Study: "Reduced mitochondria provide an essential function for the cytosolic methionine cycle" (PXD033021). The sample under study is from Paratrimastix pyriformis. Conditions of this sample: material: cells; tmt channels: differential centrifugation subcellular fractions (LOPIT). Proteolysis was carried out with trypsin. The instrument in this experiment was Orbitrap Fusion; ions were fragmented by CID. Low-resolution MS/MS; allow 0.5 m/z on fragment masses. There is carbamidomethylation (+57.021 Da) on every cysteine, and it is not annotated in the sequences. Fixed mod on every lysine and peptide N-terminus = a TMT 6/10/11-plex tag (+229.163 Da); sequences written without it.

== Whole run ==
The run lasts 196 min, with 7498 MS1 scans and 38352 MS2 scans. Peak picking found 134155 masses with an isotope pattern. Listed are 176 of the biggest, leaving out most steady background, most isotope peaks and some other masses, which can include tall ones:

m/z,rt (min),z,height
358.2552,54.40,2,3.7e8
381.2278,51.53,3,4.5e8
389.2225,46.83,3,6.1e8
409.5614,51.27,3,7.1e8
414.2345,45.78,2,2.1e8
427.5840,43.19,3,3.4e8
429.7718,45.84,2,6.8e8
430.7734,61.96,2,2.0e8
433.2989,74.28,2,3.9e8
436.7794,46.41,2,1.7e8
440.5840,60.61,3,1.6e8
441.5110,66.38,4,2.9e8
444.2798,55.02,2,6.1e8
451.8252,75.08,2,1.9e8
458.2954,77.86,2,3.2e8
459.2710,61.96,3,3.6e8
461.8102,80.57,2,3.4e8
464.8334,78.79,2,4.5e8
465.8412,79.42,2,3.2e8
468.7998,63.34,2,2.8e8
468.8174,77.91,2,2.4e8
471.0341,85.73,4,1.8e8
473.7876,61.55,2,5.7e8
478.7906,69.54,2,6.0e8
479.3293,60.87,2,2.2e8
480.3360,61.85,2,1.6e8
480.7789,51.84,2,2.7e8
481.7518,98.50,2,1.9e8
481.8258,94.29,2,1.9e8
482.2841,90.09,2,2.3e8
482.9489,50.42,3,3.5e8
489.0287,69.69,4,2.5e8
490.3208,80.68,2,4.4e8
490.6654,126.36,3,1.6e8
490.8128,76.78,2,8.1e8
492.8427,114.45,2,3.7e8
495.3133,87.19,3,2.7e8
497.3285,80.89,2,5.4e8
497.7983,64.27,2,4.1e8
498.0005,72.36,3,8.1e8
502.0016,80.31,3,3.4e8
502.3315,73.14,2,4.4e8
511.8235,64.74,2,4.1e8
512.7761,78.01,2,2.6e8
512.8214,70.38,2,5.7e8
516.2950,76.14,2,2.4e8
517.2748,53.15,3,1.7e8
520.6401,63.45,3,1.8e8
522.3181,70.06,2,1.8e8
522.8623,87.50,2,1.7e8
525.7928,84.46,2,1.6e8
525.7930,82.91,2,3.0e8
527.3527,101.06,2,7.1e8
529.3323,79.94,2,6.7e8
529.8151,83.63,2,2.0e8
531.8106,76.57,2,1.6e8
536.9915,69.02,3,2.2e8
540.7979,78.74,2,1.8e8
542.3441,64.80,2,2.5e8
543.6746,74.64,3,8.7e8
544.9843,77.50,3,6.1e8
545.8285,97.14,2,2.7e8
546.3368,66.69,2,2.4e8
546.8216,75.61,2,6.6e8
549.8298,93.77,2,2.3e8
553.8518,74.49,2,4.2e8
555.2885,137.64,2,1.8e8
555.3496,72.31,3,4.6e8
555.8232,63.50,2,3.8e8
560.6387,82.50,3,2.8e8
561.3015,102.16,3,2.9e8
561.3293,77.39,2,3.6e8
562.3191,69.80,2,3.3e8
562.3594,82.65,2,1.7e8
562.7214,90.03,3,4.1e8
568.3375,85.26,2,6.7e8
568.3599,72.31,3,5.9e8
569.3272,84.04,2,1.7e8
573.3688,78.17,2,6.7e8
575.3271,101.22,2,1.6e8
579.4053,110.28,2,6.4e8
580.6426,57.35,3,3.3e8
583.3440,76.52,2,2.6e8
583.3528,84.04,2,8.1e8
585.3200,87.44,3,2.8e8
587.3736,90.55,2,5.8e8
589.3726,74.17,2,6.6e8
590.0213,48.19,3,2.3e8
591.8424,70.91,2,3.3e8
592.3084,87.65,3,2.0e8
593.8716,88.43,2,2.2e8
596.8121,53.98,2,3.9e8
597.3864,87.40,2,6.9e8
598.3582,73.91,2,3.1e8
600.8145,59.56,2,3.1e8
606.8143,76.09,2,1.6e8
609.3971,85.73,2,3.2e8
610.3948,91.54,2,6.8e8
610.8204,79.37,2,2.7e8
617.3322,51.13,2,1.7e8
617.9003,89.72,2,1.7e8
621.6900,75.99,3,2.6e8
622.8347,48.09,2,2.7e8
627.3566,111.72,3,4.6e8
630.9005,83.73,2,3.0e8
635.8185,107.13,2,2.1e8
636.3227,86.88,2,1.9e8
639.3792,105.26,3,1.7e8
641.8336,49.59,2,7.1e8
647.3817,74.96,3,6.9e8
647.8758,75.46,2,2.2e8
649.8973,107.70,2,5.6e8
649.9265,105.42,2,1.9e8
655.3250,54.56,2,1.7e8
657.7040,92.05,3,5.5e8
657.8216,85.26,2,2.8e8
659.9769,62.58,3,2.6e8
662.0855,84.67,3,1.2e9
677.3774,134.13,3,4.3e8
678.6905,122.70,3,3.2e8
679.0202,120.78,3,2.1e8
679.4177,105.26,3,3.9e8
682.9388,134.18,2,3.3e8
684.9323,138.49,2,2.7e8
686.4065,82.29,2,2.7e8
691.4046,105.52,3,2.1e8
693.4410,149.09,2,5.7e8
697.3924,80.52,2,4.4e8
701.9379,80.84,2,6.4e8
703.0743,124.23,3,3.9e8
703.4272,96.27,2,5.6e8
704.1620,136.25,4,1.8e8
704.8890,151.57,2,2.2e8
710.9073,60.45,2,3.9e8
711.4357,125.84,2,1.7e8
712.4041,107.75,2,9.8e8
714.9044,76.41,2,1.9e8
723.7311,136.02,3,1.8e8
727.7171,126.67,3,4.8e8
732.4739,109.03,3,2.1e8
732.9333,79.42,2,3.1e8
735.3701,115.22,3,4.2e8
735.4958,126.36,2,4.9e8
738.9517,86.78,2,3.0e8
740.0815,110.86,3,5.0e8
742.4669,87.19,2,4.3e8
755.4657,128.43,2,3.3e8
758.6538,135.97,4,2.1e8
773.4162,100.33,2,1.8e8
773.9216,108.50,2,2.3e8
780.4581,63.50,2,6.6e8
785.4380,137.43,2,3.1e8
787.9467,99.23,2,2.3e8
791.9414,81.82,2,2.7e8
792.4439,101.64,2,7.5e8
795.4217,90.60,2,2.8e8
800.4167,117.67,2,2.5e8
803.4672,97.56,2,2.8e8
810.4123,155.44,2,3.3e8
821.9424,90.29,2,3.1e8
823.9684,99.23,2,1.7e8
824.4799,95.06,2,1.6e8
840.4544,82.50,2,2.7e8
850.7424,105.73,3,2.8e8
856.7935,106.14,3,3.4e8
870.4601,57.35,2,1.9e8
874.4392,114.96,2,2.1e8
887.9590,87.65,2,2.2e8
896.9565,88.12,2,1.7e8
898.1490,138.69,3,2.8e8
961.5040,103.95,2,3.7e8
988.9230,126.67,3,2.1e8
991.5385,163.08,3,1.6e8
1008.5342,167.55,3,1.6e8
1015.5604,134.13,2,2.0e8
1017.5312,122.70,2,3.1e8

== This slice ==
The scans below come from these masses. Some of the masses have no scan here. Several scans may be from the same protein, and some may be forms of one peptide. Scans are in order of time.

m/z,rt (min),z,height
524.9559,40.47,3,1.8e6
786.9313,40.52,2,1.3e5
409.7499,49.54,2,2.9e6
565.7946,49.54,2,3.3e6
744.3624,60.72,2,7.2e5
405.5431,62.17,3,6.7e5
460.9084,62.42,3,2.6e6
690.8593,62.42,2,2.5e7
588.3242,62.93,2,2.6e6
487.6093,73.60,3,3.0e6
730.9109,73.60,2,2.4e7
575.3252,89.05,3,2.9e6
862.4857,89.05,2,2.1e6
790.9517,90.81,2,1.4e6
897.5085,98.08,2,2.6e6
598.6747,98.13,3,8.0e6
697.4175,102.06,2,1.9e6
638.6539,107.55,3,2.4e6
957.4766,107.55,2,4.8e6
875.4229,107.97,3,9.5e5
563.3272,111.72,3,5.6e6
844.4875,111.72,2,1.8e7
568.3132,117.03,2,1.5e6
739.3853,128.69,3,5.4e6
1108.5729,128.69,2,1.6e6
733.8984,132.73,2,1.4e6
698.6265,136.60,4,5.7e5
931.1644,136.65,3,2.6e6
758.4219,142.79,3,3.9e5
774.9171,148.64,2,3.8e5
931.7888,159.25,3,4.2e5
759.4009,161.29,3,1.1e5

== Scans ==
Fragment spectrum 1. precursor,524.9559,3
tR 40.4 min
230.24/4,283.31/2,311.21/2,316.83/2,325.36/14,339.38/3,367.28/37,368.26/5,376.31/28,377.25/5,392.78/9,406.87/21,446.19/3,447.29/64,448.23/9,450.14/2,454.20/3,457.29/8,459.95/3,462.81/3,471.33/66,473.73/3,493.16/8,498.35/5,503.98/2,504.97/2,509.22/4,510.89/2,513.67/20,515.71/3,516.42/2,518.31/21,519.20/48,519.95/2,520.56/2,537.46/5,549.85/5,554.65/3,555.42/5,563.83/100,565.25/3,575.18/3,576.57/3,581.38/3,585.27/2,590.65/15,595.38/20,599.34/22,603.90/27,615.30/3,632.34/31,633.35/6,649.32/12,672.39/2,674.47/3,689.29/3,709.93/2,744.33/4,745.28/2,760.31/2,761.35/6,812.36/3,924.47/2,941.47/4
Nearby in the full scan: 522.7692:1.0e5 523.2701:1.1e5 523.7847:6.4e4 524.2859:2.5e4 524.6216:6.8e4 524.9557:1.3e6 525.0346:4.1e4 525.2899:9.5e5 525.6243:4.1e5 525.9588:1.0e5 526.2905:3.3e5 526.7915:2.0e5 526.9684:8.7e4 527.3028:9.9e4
Putative peptide: HPGQYENAAK
Conf.: 0.99
Fragment annotation: 376.31 -> y1 +K | 447.29 -> y2 +A | 518.31 -> y3 +A | 632.34 -> y4 +N | 761.35 -> y5 +E | 924.47 -> y6 +Y | 603.90 -> y9 2+ +PGQ | 367.28 -> b1 +H | 649.32 -> b4 +PGQ | 325.36 -> b4 2+ | 812.36 -> b5 +Y | 406.87 -> b5 2+ | 941.47 -> b6 +E | 471.33 -> b6 2+ | 563.83 -> b8 2+ +NA | 599.34 -> b9 2+ +A | 615.30 -> y4-NH3 | 744.33 -> y5-NH3 | 590.65 -> b9-H2O 2+ or b9-NH3 2+ | 368.26 -> b1 13C | 377.25 -> y1 13C | 448.23 -> y2 13C | 633.35 -> y4 13C | 745.28 -> y5-NH3 13C

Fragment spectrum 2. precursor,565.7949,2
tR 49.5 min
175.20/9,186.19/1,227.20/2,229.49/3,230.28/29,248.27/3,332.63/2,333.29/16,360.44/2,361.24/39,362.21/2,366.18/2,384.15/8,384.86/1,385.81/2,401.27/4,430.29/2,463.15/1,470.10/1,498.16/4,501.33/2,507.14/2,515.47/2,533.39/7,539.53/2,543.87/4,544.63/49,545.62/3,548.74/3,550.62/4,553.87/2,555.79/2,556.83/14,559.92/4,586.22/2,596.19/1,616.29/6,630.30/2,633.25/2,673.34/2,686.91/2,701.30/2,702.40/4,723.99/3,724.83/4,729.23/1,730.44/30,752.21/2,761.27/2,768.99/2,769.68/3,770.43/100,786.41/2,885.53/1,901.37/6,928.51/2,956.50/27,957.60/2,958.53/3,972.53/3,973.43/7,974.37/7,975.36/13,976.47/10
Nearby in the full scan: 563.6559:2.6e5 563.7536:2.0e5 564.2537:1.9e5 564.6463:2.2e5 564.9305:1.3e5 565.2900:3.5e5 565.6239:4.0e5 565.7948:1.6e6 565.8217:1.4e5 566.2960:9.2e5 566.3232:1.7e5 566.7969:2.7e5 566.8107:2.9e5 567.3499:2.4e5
Putative peptide: MPSANPER
Conf.: 0.99
Fragment annotation: 175.20 -> y1 +R | 401.27 -> y3 +PE | 770.43 -> y7 | 361.24 -> b1 +M | 616.29 -> b4 +PSA | 730.44 -> b5 +N | 956.50 -> b7 +PE | 384.15 -> y3-NH3 | 333.29 -> a1 | 702.40 -> a5 | 928.51 -> a7 | 556.83 -> precursor-H2O 2+ | 362.21 -> b1 13C | 957.60 -> b7 13C

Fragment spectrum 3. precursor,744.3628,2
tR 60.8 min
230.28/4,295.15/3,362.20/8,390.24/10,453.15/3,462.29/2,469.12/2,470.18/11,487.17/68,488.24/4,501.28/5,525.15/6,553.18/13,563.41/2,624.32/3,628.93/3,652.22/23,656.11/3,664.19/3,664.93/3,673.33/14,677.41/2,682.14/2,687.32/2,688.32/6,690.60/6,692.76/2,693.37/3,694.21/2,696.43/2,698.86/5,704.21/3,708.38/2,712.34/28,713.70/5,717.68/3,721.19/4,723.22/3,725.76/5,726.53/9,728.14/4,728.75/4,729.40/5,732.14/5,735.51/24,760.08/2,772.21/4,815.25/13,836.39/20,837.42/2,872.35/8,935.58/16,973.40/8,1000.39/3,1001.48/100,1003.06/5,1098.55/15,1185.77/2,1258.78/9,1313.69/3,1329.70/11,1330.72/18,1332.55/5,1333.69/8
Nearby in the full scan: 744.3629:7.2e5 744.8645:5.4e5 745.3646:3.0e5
Putative peptide: CYVYGEPSQR
Conf.: 0.99
Fragment annotation: 487.17 -> y4 | 673.33 -> y6 +GE | 836.39 -> y7 +Y | 935.58 -> y8 +V | 553.18 -> b2 +CY | 652.22 -> b3 +V | 815.25 -> b4 +Y | 872.35 -> b5 +G | 1001.48 -> b6 +E | 1313.69 -> b9 +PSQ | 470.18 -> y4-NH3 | 362.20 -> a1 | 624.32 -> a3 | 973.40 -> a6 | 390.24 -> y3 or b1 | 1098.55 -> y9 or b7 | 735.51 -> precursor-H2O 2+ | 488.24 -> y4 13C | 837.42 -> y7 13C

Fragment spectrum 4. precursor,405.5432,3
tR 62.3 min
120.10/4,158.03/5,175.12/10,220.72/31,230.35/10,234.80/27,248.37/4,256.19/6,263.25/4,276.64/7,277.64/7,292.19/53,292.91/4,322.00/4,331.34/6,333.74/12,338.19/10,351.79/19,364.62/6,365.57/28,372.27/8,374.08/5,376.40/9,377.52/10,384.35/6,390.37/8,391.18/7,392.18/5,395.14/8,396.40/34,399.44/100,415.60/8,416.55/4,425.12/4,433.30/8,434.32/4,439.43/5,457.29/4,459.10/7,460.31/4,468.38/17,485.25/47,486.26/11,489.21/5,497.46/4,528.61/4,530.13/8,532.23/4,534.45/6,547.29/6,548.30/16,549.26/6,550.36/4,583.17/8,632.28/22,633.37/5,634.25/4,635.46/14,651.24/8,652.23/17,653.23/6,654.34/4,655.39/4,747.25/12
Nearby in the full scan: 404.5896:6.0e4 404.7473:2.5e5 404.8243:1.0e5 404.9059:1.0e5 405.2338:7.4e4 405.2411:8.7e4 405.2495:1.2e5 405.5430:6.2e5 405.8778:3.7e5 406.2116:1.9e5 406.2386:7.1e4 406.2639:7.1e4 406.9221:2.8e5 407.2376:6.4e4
Putative peptide: THDFFYR
Conf.: 0.99
Fragment annotation: 175.12 -> y1 +R | 338.19 -> y2 +Y | 485.25 -> y3 +F | 632.28 -> y4 +F | 747.25 -> y5 +D | 331.34 -> b1 +T | 468.38 -> b2 +H | 234.80 -> b2 2+ | 583.17 -> b3 +D | 292.19 -> b3 2+ | 399.44 -> precursor-H2O 3+ | 120.10 -> F immonium | 486.26 -> y3 13C | 633.37 -> y4 13C

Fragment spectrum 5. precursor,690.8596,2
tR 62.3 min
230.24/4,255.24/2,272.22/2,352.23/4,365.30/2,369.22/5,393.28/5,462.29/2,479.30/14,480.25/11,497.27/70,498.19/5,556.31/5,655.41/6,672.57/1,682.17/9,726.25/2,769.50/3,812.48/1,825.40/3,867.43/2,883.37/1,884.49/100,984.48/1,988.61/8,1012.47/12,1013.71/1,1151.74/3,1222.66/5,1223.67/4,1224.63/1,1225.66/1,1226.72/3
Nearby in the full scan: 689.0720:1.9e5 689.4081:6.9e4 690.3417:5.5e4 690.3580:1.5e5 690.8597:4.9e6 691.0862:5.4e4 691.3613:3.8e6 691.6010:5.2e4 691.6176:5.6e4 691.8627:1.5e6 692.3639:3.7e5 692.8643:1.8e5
Putative peptide: YYVNDQPPR
Conf.: 0.99
Fragment annotation: 272.22 -> y2 +PR | 369.22 -> y3 +P | 497.27 -> y4 +Q | 726.25 -> y6 +ND | 825.40 -> y7 +V | 988.61 -> y8 +Y | 393.28 -> b1 +Y | 556.31 -> b2 +Y | 655.41 -> b3 +V | 769.50 -> b4 +N | 884.49 -> b5 +D | 1012.47 -> b6 +Q | 352.23 -> y3-NH3 | 479.30 -> y4-H2O | 867.43 -> b5-NH3 | 365.30 -> a1 | 682.17 -> precursor-H2O 2+ | 498.19 -> y4 13C

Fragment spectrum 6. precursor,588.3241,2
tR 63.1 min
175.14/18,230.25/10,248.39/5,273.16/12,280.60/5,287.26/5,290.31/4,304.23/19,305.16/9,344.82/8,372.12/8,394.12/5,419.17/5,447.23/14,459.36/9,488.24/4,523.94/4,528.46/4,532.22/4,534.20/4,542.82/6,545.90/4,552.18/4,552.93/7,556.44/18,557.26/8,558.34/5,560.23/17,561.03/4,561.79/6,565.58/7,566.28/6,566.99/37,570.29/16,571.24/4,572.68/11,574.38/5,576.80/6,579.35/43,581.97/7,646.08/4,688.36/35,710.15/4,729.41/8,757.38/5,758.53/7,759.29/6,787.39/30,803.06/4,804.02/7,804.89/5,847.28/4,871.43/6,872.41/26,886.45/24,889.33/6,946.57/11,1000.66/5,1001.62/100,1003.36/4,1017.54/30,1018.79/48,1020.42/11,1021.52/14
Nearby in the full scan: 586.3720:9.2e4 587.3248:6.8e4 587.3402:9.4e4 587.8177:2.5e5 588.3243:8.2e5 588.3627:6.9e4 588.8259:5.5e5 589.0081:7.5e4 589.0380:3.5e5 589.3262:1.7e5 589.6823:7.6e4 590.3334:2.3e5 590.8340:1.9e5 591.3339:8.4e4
Putative peptide: GCLQVVDR
Conf.: 0.99
Fragment annotation: 175.14 -> y1 +R | 488.24 -> y4 +VVD | 729.41 -> y6 +LQ | 287.26 -> b1 +G | 447.23 -> b2 +C | 560.23 -> b3 +L | 688.36 -> b4 +Q | 787.39 -> b5 +V | 886.45 -> b6 +V | 1001.62 -> b7 +D | 273.16 -> y2-NH3 | 372.12 -> y3-NH3 | 871.43 -> y7-H2O | 872.41 -> y7-NH3 | 419.17 -> a2 | 532.22 -> a3 | 579.35 -> precursor-H2O 2+ | 561.03 -> b3 13C

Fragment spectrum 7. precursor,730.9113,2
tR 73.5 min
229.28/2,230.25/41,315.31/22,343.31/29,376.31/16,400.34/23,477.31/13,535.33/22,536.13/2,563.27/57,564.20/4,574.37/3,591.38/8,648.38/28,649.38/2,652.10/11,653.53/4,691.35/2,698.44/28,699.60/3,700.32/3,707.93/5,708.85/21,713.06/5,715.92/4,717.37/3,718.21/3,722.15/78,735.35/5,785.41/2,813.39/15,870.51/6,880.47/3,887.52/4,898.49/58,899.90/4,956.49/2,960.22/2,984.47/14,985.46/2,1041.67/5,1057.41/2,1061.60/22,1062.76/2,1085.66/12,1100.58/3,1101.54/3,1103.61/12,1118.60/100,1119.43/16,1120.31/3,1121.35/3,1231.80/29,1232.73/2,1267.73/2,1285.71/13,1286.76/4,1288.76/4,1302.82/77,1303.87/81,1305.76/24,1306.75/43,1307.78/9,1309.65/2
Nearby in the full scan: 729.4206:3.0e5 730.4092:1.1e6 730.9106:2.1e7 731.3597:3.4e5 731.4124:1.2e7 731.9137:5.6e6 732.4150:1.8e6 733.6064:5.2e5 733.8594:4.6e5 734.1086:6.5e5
Putative peptide: IGYYSGNTK
Conf.: 0.99
Fragment annotation: 376.31 -> y1 +K | 477.31 -> y2 +T | 591.38 -> y3 +N | 648.38 -> y4 +G | 735.35 -> y5 +S | 898.49 -> y6 +Y | 1061.60 -> y7 +Y | 1118.60 -> y8 +G | 343.31 -> b1 +I | 400.34 -> b2 +G | 563.27 -> b3 +Y | 813.39 -> b5 +YS | 870.51 -> b6 +G | 984.47 -> b7 +N | 1085.66 -> b8 +T | 574.37 -> y3-NH3 | 717.37 -> y5-H2O | 880.47 -> y6-H2O | 1100.58 -> y8-H2O | 1101.54 -> y8-NH3 | 315.31 -> a1 | 535.33 -> a3 | 698.44 -> a4 | 785.41 -> a5 | 956.49 -> a7 | 722.15 -> precursor-H2O 2+ | 564.20 -> b3 13C | 649.38 -> y4 13C | 985.46 -> b7 13C | 1062.76 -> y7 13C | 1119.43 -> y8 13C

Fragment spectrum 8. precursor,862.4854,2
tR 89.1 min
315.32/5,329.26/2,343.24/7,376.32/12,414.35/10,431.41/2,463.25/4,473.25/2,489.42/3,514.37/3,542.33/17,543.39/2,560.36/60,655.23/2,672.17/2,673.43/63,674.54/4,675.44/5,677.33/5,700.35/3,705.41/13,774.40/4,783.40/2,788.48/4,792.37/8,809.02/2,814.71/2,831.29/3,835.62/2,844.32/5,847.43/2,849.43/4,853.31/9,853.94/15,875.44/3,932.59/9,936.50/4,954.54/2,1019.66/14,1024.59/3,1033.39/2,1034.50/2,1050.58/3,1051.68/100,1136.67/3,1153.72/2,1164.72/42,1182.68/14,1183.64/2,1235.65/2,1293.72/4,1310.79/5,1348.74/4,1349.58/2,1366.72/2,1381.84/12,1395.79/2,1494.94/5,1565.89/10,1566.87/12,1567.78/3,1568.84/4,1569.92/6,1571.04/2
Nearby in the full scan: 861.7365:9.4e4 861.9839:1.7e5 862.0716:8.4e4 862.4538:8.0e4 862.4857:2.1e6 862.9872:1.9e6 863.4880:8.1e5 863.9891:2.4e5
Putative peptide: LAQYSGSDIPSK
Conf.: 0.99
Fragment annotation: 376.32 -> y1 +K | 463.25 -> y2 +S | 560.36 -> y3 +P | 673.43 -> y4 +I | 788.48 -> y5 +D | 875.44 -> y6 +S | 932.59 -> y7 +G | 1019.66 -> y8 +S | 1182.68 -> y9 +Y | 1310.79 -> y10 +Q | 1381.84 -> y11 +A | 343.24 -> b1 +L | 414.35 -> b2 +A | 542.33 -> b3 +Q | 705.41 -> b4 +Y | 792.37 -> b5 +S | 849.43 -> b6 +G | 936.50 -> b7 +S | 1051.68 -> b8 +D | 1164.72 -> b9 +I | 1348.74 -> b11 +PS | 1293.72 -> y10-NH3 | 774.40 -> b5-H2O | 315.32 -> a1 | 514.37 -> a3 | 677.33 -> a4 | 1136.67 -> a9 | 853.31 -> precursor-H2O 2+ | 674.54 -> y4 13C | 1183.64 -> y9 13C | 1349.58 -> b11 13C

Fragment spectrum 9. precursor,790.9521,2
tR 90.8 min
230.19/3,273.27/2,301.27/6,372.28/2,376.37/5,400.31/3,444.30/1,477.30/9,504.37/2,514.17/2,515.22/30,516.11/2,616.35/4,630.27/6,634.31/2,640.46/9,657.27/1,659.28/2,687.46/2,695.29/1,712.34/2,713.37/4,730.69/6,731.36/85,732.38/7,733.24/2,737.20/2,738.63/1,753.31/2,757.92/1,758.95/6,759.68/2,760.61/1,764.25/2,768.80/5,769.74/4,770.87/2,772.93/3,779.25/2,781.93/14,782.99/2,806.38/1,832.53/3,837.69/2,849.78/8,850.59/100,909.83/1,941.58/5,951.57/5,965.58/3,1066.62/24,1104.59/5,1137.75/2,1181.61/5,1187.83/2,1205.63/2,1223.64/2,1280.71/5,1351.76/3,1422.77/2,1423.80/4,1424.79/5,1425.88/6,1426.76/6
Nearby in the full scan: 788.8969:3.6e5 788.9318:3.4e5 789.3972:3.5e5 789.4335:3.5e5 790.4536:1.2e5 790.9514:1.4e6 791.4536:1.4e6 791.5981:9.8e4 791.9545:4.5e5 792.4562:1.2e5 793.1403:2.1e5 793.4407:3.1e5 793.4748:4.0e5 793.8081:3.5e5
Putative peptide: AVDTDPLYTK
Conf.: 0.99
Fragment annotation: 376.37 -> y1 +K | 477.30 -> y2 +T | 640.46 -> y3 +Y | 850.59 -> y5 +PL | 965.58 -> y6 +D | 1066.62 -> y7 +T | 1181.61 -> y8 +D | 1280.71 -> y9 +V | 301.27 -> b1 +A | 400.31 -> b2 +V | 515.22 -> b3 +D | 616.35 -> b4 +T | 731.36 -> b5 +D | 941.58 -> b7 +PL | 1104.59 -> b8 +Y | 1205.63 -> b9 +T | 832.53 -> y5-H2O | 713.37 -> b5-H2O | 781.93 -> precursor-H2O 2+ | 516.11 -> b3 13C | 732.38 -> b5 13C

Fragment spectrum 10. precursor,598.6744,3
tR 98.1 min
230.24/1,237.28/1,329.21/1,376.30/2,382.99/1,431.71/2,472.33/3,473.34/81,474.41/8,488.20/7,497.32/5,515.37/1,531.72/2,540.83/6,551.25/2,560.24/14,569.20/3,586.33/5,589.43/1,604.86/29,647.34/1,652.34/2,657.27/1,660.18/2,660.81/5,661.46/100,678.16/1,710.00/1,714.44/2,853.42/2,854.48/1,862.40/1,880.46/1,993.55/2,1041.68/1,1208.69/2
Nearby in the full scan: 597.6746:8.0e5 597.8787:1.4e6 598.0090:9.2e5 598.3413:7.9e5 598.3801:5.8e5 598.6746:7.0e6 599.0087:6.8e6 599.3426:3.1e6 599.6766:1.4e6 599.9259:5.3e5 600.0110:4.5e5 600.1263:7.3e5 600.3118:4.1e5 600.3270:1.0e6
Putative peptide: SMTETTLSGAIPK
Conf.: 0.99
Fragment annotation: 376.30 -> y1 +K | 473.34 -> y2 +P | 586.33 -> y3 +I | 714.44 -> y5 +GA | 880.46 -> b6 | 993.55 -> b7 +L | 497.32 -> b7 2+ | 540.83 -> b8 2+ +S | 569.20 -> b9 2+ +G | 1208.69 -> b10 +A | 604.86 -> b10 2+ | 661.46 -> b11 2+ +I | 488.20 -> b7-H2O 2+ | 531.72 -> b8-H2O 2+ | 560.24 -> b9-H2O 2+ | 652.34 -> b11-H2O 2+ | 474.41 -> y2 13C

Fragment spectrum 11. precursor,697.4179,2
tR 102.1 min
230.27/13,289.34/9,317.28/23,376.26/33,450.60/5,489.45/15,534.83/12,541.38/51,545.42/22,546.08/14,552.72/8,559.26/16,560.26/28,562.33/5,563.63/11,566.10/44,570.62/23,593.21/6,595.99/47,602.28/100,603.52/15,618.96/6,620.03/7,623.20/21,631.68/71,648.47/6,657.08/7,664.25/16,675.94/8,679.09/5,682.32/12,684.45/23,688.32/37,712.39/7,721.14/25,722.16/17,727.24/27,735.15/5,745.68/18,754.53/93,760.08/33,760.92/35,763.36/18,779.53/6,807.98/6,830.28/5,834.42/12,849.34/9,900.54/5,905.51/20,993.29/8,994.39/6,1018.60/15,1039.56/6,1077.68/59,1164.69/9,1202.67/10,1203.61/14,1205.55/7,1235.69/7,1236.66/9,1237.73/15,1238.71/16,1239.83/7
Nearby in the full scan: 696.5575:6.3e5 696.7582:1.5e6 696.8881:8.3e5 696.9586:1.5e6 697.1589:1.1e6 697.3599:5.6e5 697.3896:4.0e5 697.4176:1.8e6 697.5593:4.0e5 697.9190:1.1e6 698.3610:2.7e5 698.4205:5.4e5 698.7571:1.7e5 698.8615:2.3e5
Putative peptide: SPMFAAAIK
Conf.: 0.99
Fragment annotation: 376.26 -> y1 +K | 489.45 -> y2 +I | 560.26 -> y3 +A | 631.68 -> y4 +A | 849.34 -> y6 +FA | 1077.68 -> y8 +PM | 317.28 -> b1 +S | 545.42 -> b3 +PM | 763.36 -> b5 +FA | 834.42 -> b6 +A | 905.51 -> b7 +A | 1018.60 -> b8 +I | 289.34 -> a1 | 688.32 -> precursor-H2O 2+

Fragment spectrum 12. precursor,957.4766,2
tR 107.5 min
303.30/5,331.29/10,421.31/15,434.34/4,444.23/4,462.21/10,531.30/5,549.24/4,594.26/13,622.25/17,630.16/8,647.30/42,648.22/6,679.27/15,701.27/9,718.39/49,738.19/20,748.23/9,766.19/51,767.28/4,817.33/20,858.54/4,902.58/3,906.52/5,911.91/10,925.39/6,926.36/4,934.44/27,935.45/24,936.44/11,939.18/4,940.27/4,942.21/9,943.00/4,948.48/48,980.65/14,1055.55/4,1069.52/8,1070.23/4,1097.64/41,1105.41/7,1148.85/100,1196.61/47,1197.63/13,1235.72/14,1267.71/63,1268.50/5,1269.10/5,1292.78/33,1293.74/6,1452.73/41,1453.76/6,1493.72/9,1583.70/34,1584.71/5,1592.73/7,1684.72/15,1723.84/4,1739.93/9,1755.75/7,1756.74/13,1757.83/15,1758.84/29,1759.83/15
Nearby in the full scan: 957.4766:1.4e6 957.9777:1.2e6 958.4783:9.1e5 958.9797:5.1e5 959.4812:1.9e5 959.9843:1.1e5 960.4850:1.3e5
Putative peptide: TMCGSPAYVAPEVFR
Conf.: 0.99
Fragment annotation: 421.31 -> y3 +VFR | 647.30 -> y5 +PE | 718.39 -> y6 +A | 817.33 -> y7 +V | 980.65 -> y8 +Y | 1148.85 -> y10 +PA | 1235.72 -> y11 +S | 1292.78 -> y12 +G | 1452.73 -> y13 +C | 1583.70 -> y14 +M | 331.29 -> b1 +T | 462.21 -> b2 +M | 622.25 -> b3 +C | 679.27 -> b4 +G | 766.19 -> b5 +S | 934.44 -> b7 +PA | 1097.64 -> b8 +Y | 1196.61 -> b9 +V | 1267.71 -> b10 +A | 1493.72 -> b12 +PE | 1592.73 -> b13 +V | 1739.93 -> b14 +F | 701.27 -> y6-NH3 | 444.23 -> b2-H2O | 748.23 -> b5-H2O | 303.30 -> a1 | 434.34 -> a2 | 594.26 -> a3 | 738.19 -> a5 | 906.52 -> a7 | 1069.52 -> a8 | 948.48 -> precursor-H2O 2+ | 648.22 -> y5 13C | 767.28 -> b5 13C | 1197.63 -> b9 13C | 1293.74 -> y12 13C | 1453.76 -> y13 13C | 1584.71 -> y14 13C

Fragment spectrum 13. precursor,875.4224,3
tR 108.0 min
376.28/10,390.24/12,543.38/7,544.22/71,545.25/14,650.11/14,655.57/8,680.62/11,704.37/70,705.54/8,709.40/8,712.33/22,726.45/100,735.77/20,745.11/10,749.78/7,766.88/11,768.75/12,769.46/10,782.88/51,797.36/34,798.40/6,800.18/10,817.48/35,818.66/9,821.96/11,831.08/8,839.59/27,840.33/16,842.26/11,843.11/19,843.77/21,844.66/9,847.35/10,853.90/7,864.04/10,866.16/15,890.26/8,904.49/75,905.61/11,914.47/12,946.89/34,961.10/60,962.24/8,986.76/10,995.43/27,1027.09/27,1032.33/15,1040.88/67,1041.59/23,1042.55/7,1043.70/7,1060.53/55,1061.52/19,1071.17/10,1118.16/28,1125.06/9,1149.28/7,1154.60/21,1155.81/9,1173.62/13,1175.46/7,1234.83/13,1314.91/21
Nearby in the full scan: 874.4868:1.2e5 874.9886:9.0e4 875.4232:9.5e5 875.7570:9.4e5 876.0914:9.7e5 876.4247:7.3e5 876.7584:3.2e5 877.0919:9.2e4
Putative peptide: CPYFPMECHINELCPAK
Conf.: 0.99
Fragment annotation: 376.28 -> y1 +K | 544.22 -> y3 +PA | 704.37 -> y4 +C | 817.48 -> y5 +L | 1060.53 -> y7 +NE | 1173.62 -> y8 +I | 735.77 -> y10 2+ +CH | 866.16 -> y12 2+ +ME | 914.47 -> y13 2+ +P | 1118.16 -> y16 2+ +PYF | 390.24 -> b1 +C | 650.11 -> b3 +PY | 797.36 -> b4 +F | 1154.60 -> b7 +PME | 726.45 -> b9 2+ +CH | 782.88 -> b10 2+ +I | 840.33 -> b11 2+ +N | 904.49 -> b12 2+ +E | 961.10 -> b13 2+ +L | 1040.88 -> b14 2+ +C | 1125.06 -> b16 2+ +PA | 831.08 -> b11-H2O 2+ | 545.25 -> y3 13C | 705.54 -> y4 13C | 798.40 -> b4 13C | 818.66 -> y5 13C | 1061.52 -> y7 13C

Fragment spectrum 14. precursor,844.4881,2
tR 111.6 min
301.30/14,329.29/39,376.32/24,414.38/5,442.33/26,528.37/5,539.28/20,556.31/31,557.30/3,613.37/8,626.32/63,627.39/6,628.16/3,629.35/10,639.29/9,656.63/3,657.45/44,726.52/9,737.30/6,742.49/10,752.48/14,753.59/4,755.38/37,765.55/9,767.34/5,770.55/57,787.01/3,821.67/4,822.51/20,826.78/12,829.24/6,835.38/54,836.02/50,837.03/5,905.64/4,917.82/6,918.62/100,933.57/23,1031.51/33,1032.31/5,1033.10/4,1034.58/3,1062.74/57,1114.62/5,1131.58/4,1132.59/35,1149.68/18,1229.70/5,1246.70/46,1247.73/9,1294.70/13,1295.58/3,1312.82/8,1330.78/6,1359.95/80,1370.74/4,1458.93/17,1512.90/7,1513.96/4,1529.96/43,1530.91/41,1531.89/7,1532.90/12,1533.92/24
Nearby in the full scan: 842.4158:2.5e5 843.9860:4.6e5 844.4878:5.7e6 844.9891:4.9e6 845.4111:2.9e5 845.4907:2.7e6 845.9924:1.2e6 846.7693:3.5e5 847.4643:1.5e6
Putative peptide: VLNTIYESYK
Conf.: 0.99
Fragment annotation: 376.32 -> y1 +K | 626.32 -> y3 +SY | 755.38 -> y4 +E | 918.62 -> y5 +Y | 1031.51 -> y6 +I | 1132.59 -> y7 +T | 1246.70 -> y8 +N | 1359.95 -> y9 +L | 329.29 -> b1 +V | 442.33 -> b2 +L | 556.31 -> b3 +N | 657.45 -> b4 +T | 770.55 -> b5 +I | 933.57 -> b6 +Y | 1062.74 -> b7 +E | 1149.68 -> b8 +S | 1312.82 -> b9 +Y | 737.30 -> y4-H2O | 1114.62 -> y7-H2O | 1229.70 -> y8-NH3 | 639.29 -> b4-H2O | 752.48 -> b5-H2O | 1131.58 -> b8-H2O | 1294.70 -> b9-H2O | 301.30 -> a1 | 414.38 -> a2 | 528.37 -> a3 | 629.35 -> a4 | 742.49 -> a5 | 905.64 -> a6 | 1034.58 -> a7 | 539.28 -> y2 or b3-NH3 | 835.38 -> precursor-H2O 2+ | 557.30 -> b3 13C | 627.39 -> y3 13C | 1247.73 -> y8 13C

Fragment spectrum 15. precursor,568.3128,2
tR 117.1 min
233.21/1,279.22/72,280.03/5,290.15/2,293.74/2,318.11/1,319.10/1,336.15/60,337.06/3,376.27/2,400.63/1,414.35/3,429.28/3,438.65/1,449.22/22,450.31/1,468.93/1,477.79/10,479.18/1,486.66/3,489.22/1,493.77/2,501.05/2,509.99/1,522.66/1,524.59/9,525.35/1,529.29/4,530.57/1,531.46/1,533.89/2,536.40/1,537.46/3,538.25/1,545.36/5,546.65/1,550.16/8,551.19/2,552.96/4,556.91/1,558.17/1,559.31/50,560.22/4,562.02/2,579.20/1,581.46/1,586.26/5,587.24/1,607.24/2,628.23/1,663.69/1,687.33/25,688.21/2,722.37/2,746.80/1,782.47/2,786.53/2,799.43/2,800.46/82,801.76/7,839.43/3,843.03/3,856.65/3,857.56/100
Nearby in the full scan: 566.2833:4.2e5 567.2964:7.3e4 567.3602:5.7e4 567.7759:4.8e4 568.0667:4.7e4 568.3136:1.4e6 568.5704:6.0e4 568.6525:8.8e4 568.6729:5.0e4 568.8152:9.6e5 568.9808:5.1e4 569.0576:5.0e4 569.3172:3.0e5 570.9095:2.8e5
Putative peptide: LADGTLGPY
Conf.: 0.99
Fragment annotation: 279.22 -> y2 +PY | 336.15 -> y3 +G | 449.22 -> y4 +L | 550.16 -> y5 +T | 414.35 -> b2 +LA | 529.29 -> b3 +D | 586.26 -> b4 +G | 687.33 -> b5 +T | 800.46 -> b6 +L | 857.56 -> b7 +G | 782.47 -> b6-H2O | 839.43 -> b7-H2O | 559.31 -> precursor-H2O 2+ | 450.31 -> y4 13C | 551.19 -> y5 13C | 587.24 -> b4 13C | 688.21 -> b5 13C

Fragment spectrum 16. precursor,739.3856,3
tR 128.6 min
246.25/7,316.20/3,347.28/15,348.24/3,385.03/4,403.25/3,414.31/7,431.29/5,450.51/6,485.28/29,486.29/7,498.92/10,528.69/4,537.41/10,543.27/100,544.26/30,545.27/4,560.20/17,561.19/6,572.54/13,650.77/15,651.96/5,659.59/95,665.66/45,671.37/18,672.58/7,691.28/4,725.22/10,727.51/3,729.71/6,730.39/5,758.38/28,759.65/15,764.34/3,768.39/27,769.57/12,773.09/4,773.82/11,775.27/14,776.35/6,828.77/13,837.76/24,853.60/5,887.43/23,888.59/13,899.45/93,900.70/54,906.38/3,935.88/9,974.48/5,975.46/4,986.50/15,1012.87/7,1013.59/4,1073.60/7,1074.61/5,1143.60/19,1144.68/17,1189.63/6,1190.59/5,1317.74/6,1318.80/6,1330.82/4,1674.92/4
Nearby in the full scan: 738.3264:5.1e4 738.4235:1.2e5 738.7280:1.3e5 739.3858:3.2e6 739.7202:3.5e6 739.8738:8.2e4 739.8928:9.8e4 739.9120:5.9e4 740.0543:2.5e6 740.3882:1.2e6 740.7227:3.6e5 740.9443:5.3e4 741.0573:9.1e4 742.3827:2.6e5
Putative peptide: IAAPGEMPFWESQPVTAR
Conf.: 0.99
Fragment annotation: 246.25 -> y2 +AR | 347.28 -> y3 +T | 543.27 -> y5 +PV | 671.37 -> y6 +Q | 758.38 -> y7 +S | 887.43 -> y8 +E | 1073.60 -> y9 +W | 537.41 -> y9 2+ | 1317.74 -> y11 +PF | 659.59 -> y11 2+ | 725.22 -> y12 2+ +M | 414.31 -> b2 +IA | 485.28 -> b3 +A | 768.39 -> b6 +PGE | 899.45 -> b7 +M | 498.92 -> b8 2+ +P | 1143.60 -> b9 +F | 572.54 -> b9 2+ | 665.66 -> b10 2+ +W | 773.82 -> b12 2+ +ES | 837.76 -> b13 2+ +Q | 935.88 -> b15 2+ +PV | 764.34 -> b12-H2O 2+ | 650.77 -> y11-NH3 2+ or y11-H2O 2+ | 486.29 -> b3 13C | 544.26 -> y5 13C | 769.57 -> b6 13C | 888.59 -> y8 13C | 1074.61 -> y9 13C | 1144.68 -> b9 13C | 1318.80 -> y11 13C

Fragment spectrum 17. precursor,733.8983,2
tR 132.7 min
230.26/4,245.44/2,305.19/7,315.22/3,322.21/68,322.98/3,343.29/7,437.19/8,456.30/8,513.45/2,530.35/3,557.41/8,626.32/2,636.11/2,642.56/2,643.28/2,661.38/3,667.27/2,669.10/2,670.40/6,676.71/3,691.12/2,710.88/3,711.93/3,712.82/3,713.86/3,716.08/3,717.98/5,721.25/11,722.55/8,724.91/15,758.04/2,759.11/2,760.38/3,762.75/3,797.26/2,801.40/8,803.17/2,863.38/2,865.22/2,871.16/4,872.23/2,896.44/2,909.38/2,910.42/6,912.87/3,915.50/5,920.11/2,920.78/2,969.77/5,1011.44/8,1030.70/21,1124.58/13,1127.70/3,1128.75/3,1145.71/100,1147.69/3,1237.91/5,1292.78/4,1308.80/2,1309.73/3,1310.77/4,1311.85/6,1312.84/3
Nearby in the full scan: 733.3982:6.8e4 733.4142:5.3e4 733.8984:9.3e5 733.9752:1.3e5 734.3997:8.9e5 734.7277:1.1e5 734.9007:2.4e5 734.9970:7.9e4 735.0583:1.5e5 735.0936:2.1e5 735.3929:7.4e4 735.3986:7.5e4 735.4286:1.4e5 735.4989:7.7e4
Putative peptide: LLTLMNDDFR
Conf.: 0.99
Fragment annotation: 322.21 -> y2 +FR | 437.19 -> y3 +D | 797.26 -> y6 +MND | 910.42 -> y7 +L | 1011.44 -> y8 +T | 1124.58 -> y9 +L | 343.29 -> b1 +L | 456.30 -> b2 +L | 557.41 -> b3 +T | 670.40 -> b4 +L | 801.40 -> b5 +M | 915.50 -> b6 +N | 1030.70 -> b7 +D | 1145.71 -> b8 +D | 1292.78 -> b9 +F | 305.19 -> y2-NH3 | 1127.70 -> b8-H2O | 315.22 -> a1 | 724.91 -> precursor-H2O 2+ | 1128.75 -> b8-H2O 13C

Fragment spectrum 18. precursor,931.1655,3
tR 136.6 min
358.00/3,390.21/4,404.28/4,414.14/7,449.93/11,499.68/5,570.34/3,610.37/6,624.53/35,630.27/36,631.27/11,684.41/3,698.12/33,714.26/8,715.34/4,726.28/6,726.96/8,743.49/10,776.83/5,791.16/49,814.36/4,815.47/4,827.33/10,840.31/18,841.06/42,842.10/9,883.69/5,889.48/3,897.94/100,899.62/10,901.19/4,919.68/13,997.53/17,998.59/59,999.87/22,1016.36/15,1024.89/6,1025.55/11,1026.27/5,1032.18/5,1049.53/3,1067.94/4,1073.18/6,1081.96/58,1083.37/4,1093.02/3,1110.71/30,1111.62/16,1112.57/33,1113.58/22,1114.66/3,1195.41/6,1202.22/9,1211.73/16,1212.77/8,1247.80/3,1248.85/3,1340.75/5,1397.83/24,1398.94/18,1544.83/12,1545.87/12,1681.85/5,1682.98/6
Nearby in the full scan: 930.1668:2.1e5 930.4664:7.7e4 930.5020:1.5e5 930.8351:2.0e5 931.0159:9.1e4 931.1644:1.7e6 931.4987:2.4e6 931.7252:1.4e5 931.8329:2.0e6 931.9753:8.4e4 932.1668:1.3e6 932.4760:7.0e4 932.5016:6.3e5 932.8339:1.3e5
Putative peptide: CPNLLAVIHFGEVNPSAIPETGAR
Conf.: 0.99
Fragment annotation: 404.28 -> y4 | 630.27 -> y6 +PE | 743.49 -> y7 +I | 814.36 -> y8 +A | 998.59 -> y10 +PS | 1112.57 -> y11 +N | 1211.73 -> y12 +V | 1340.75 -> y13 +E | 1397.83 -> y14 +G | 1544.83 -> y15 +F | 1681.85 -> y16 +H | 390.21 -> b1 +C | 449.93 -> b6 2+ | 997.53 -> b7 +V | 1110.71 -> b8 +I | 1247.80 -> b9 +H | 624.53 -> b9 2+ | 698.12 -> b10 2+ +F | 791.16 -> b12 2+ +GE | 840.31 -> b13 2+ +V | 1081.96 -> b18 2+ | 1016.36 -> b17-H2O 2+ | 897.94 -> y17 2+ or b14 2+ | 631.27 -> y6 13C | 1111.62 -> b8 13C | 1113.58 -> y11 13C | 1212.77 -> y12 13C | 1398.94 -> y14 13C | 1545.87 -> y15 13C | 1682.98 -> y16 13C

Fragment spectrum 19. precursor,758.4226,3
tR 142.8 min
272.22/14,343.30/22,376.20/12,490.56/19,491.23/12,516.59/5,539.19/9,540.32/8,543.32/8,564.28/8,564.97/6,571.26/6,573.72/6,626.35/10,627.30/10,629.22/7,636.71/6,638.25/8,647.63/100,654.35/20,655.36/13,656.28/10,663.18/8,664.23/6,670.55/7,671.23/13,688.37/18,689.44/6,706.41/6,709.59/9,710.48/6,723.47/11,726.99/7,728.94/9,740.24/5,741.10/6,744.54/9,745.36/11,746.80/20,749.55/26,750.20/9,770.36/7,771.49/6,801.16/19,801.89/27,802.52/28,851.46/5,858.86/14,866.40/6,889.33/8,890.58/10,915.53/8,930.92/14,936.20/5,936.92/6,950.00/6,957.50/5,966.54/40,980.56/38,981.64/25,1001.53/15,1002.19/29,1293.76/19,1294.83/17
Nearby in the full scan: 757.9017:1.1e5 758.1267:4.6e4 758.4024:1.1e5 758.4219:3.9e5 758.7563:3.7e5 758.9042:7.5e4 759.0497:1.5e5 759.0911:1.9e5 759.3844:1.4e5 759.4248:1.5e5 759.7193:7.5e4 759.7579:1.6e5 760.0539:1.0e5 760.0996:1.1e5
Putative peptide: VLFVSQENFPLVQEAAPR
Conf.: 0.99
Fragment annotation: 272.22 -> y2 +PR | 343.30 -> y3 +A | 543.32 -> y5 +EA | 671.23 -> y6 +Q | 770.36 -> y7 +V | 980.56 -> y9 +PL | 491.23 -> y9 2+ | 564.28 -> y10 2+ +F | 750.20 -> y13 2+ +QEN | 688.37 -> b4 | 1293.76 -> b9 | 647.63 -> b9 2+ | 801.89 -> b12 2+ +PLV | 930.92 -> b14 2+ +QE | 1001.53 -> b16 2+ +AA | 654.35 -> y6-NH3 | 741.10 -> y13-H2O 2+ | 670.55 -> b4-H2O | 689.44 -> b4 13C | 981.64 -> y9 13C | 1294.83 -> b9 13C

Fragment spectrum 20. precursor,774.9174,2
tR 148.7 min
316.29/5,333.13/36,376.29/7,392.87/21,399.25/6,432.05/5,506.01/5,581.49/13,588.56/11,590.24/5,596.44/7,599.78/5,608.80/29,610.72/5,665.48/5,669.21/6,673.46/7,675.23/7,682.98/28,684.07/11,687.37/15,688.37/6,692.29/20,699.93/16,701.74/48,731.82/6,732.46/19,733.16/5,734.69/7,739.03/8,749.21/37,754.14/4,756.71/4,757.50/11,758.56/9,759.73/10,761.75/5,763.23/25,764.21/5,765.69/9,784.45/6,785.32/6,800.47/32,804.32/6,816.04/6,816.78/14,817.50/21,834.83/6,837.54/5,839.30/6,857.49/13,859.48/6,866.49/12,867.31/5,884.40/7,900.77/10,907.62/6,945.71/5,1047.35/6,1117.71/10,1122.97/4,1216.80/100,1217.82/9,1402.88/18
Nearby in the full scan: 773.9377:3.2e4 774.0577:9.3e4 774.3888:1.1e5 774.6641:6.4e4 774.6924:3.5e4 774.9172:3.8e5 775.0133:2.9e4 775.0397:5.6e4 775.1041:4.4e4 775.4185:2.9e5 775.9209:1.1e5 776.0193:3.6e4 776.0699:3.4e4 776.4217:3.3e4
Relative to scan 15, the neutral mass is about 413.21 Da heavier. The peaks in common include that scan's b5, b6 and b7. Shifted by that mass: scan 15's y2 to 692.29 (y5 here), y3 to 749.21 (y6 here).
Putative peptide: LADGTLGPYVWQ
Conf.: 0.99
Fragment annotation: 333.13 -> y2 +WQ | 692.29 -> y5 +PYV | 749.21 -> y6 +G | 687.37 -> b5 | 800.47 -> b6 +L | 857.49 -> b7 +G | 1117.71 -> b9 +PY | 1216.80 -> b10 +V | 1402.88 -> b11 +W | 675.23 -> y5-NH3 | 765.69 -> precursor-H2O 2+ | 688.37 -> b5 13C | 1217.82 -> b10 13C

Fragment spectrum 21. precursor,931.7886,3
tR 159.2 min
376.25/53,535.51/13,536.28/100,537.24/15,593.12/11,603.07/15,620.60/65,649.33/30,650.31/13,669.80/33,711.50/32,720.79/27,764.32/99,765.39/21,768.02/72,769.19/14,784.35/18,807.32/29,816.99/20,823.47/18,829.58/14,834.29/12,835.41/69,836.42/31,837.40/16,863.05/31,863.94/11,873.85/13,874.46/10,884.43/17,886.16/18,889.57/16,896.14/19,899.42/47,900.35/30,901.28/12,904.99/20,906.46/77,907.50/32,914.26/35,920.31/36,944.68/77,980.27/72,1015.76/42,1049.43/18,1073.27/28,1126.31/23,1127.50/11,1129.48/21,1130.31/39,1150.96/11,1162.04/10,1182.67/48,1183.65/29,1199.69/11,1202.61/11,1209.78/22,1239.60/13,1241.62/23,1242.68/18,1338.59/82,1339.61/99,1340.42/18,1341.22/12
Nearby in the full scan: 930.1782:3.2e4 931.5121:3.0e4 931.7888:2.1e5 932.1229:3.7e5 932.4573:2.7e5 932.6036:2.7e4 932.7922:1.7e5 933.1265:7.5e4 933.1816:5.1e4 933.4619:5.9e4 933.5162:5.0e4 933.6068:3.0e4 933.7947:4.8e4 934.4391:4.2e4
Putative peptide: EFDYDPWGVTLN[+0.9840]GYAADLCK
Conf.: 0.95
Fragment annotation: 376.25 -> y1 +K | 536.28 -> y2 +C | 649.33 -> y3 +L | 764.32 -> y4 +D | 835.41 -> y5 +A | 906.46 -> y6 +A | 535.51 -> y7 2+ +Y | 1241.62 -> y9 +N[+0.9840]G | 784.35 -> b4 | 1239.60 -> b8 | 1338.59 -> b9 +V | 720.79 -> b10 2+ +T | 834.29 -> b12 2+ +LN[+0.9840] | 863.05 -> b13 2+ +G | 944.68 -> b14 2+ +Y | 980.27 -> b15 2+ +A | 1015.76 -> b16 2+ +A | 1073.27 -> b17 2+ +D | 1129.48 -> b18 2+ +L | 711.50 -> b10-H2O 2+ | 768.02 -> b11-H2O 2+ | 899.42 -> y14 2+ or b5 | 537.24 -> y2 13C | 650.31 -> y3 13C | 765.39 -> y4 13C | 836.42 -> y5 13C | 907.50 -> y6 13C | 1242.68 -> y9 13C

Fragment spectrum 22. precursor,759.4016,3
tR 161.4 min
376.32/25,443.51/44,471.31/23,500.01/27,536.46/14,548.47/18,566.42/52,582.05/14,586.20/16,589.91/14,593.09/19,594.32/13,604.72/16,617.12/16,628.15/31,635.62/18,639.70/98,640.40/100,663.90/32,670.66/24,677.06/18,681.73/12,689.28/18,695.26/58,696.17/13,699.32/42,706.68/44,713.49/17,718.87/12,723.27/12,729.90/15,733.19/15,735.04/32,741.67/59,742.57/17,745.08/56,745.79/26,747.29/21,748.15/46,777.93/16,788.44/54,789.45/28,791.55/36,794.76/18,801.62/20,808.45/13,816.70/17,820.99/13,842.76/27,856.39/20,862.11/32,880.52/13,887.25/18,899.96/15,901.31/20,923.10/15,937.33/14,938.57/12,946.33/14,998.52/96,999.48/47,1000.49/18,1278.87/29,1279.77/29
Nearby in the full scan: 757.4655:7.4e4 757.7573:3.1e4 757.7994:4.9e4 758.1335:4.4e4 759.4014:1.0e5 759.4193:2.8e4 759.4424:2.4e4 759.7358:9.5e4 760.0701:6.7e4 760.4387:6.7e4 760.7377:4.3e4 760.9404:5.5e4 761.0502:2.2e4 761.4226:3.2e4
Putative peptide: SVDSGLPIPIMELEPYMR
Conf.: 0.90
Fragment annotation: 566.42 -> y4 | 695.26 -> y5 +E | 808.45 -> y6 +L | 937.33 -> y7 +E | 639.70 -> y10 2+ +PIM | 745.08 -> y12 2+ +PI | 801.62 -> y13 2+ +L | 788.44 -> b6 | 998.52 -> b8 +PI | 548.47 -> b9 2+ +P | 604.72 -> b10 2+ +I | 670.66 -> b11 2+ +M | 735.04 -> b12 2+ +E | 791.55 -> b13 2+ +L | 696.17 -> y5 13C | 789.45 -> b6 13C | 999.48 -> b8 13C

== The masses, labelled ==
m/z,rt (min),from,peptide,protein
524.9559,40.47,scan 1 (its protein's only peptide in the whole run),HPGQYENAAK,Dynein light chain (A0ABQ8UH05) (rests on one peptide)
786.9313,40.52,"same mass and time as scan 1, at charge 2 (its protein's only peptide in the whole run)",HPGQYENAAK,Dynein light chain (A0ABQ8UH05) (rests on one peptide)
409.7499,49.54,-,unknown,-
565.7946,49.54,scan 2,MPSANPER,CBL-interacting protein kinase 23 (A0ABQ8UU28)
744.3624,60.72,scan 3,CYVYGEPSQR,Long chain acyl-CoA synthetase 7 (A0ABQ8UL13)
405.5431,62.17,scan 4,THDFFYR,sn-1-specific diacylglycerol lipase (A0ABQ8V050)
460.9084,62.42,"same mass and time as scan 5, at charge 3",YYVNDQPPR,Long chain acyl-CoA synthetase 7 (A0ABQ8UL13)
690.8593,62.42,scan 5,YYVNDQPPR,Long chain acyl-CoA synthetase 7 (A0ABQ8UL13)
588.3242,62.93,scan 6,GCLQVVDR,Long chain acyl-CoA synthetase 7 (A0ABQ8UL13)
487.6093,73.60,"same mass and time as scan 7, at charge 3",IGYYSGNTK,Long chain acyl-CoA synthetase 7 (A0ABQ8UL13)
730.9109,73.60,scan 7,IGYYSGNTK,Long chain acyl-CoA synthetase 7 (A0ABQ8UL13)
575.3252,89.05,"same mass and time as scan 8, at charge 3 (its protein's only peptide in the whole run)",LAQYSGSDIPSK,CUB domain-containing protein (A0ABQ8UPA6) (rests on one peptide)
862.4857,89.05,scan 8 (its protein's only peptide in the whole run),LAQYSGSDIPSK,CUB domain-containing protein (A0ABQ8UPA6) (rests on one peptide)
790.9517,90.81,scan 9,AVDTDPLYTK,CBL-interacting protein kinase 23 (A0ABQ8UU28)
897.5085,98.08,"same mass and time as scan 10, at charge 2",SMTETTLSGAIPK,Long chain acyl-CoA synthetase 7 (A0ABQ8UL13)
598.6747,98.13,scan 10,SMTETTLSGAIPK,Long chain acyl-CoA synthetase 7 (A0ABQ8UL13)
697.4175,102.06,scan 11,SPMFAAAIK,sn-1-specific diacylglycerol lipase (A0ABQ8V050)
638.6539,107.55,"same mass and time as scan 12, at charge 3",TMCGSPAYVAPEVFR,CBL-interacting protein kinase 23 (A0ABQ8UU28)
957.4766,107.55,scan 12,TMCGSPAYVAPEVFR,CBL-interacting protein kinase 23 (A0ABQ8UU28)
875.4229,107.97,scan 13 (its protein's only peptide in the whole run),CPYFPMECHINELCPAK,Uncharacterized protein (A0ABQ8UUQ0) (rests on one peptide)
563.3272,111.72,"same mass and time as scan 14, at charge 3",VLNTIYESYK,Long chain acyl-CoA synthetase 7 (A0ABQ8UL13)
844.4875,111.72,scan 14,VLNTIYESYK,Long chain acyl-CoA synthetase 7 (A0ABQ8UL13)
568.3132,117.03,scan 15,LADGTLGPY,Long chain acyl-CoA synthetase 7 (A0ABQ8UL13)
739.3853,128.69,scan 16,IAAPGEMPFWESQPVTAR,CBL-interacting protein kinase 23 (A0ABQ8UU28)
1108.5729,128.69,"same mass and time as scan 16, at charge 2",IAAPGEMPFWESQPVTAR,CBL-interacting protein kinase 23 (A0ABQ8UU28)
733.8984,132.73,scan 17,LLTLMNDDFR,sn-1-specific diacylglycerol lipase (A0ABQ8V050)
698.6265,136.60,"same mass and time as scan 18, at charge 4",CPNLLAVIHFGEVNPSAIPETGAR,Long chain acyl-CoA synthetase 7 (A0ABQ8UL13)
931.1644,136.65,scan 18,CPNLLAVIHFGEVNPSAIPETGAR,Long chain acyl-CoA synthetase 7 (A0ABQ8UL13)
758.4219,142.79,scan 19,VLFVSQENFPLVQEAAPR,Long chain acyl-CoA synthetase 7 (A0ABQ8UL13)
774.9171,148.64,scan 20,LADGTLGPYVWQ,Long chain acyl-CoA synthetase 7 (A0ABQ8UL13)
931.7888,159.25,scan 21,EFDYDPWGVTLN[+0.9840]GYAADLCK,CBL-interacting protein kinase 23 (A0ABQ8UU28)
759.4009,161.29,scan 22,SVDSGLPIPIMELEPYMR,CBL-interacting protein kinase 23 (A0ABQ8UU28)

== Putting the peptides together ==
- Scans 2, 9, 12, 16, 21 and 22: 6 peptides of CBL-interacting protein kinase 23 (PAPYR_619, A0ABQ8UU28). These scans cover residues 340-354, 386-395, 400-419, 445-462, 511-528 and 572-579 of its 621 residues.
- Scans 3, 5, 6, 7, 10, 14, 15, 18, 19 and 20: 10 peptides of Long chain acyl-CoA synthetase 7 (PAPYR_5786, A0ABQ8UL13). These scans cover residues 51-62, 136-177, 321-329, 349-358, 444-456, 485-493, 536-543 and 574-583 of its 722 residues.
- Scans 4, 11 and 17: 3 peptides of sn-1-specific diacylglycerol lipase (PAPYR_246, A0ABQ8V050). These scans cover residues 18-26, 43-52 and 736-742 of its 870 residues.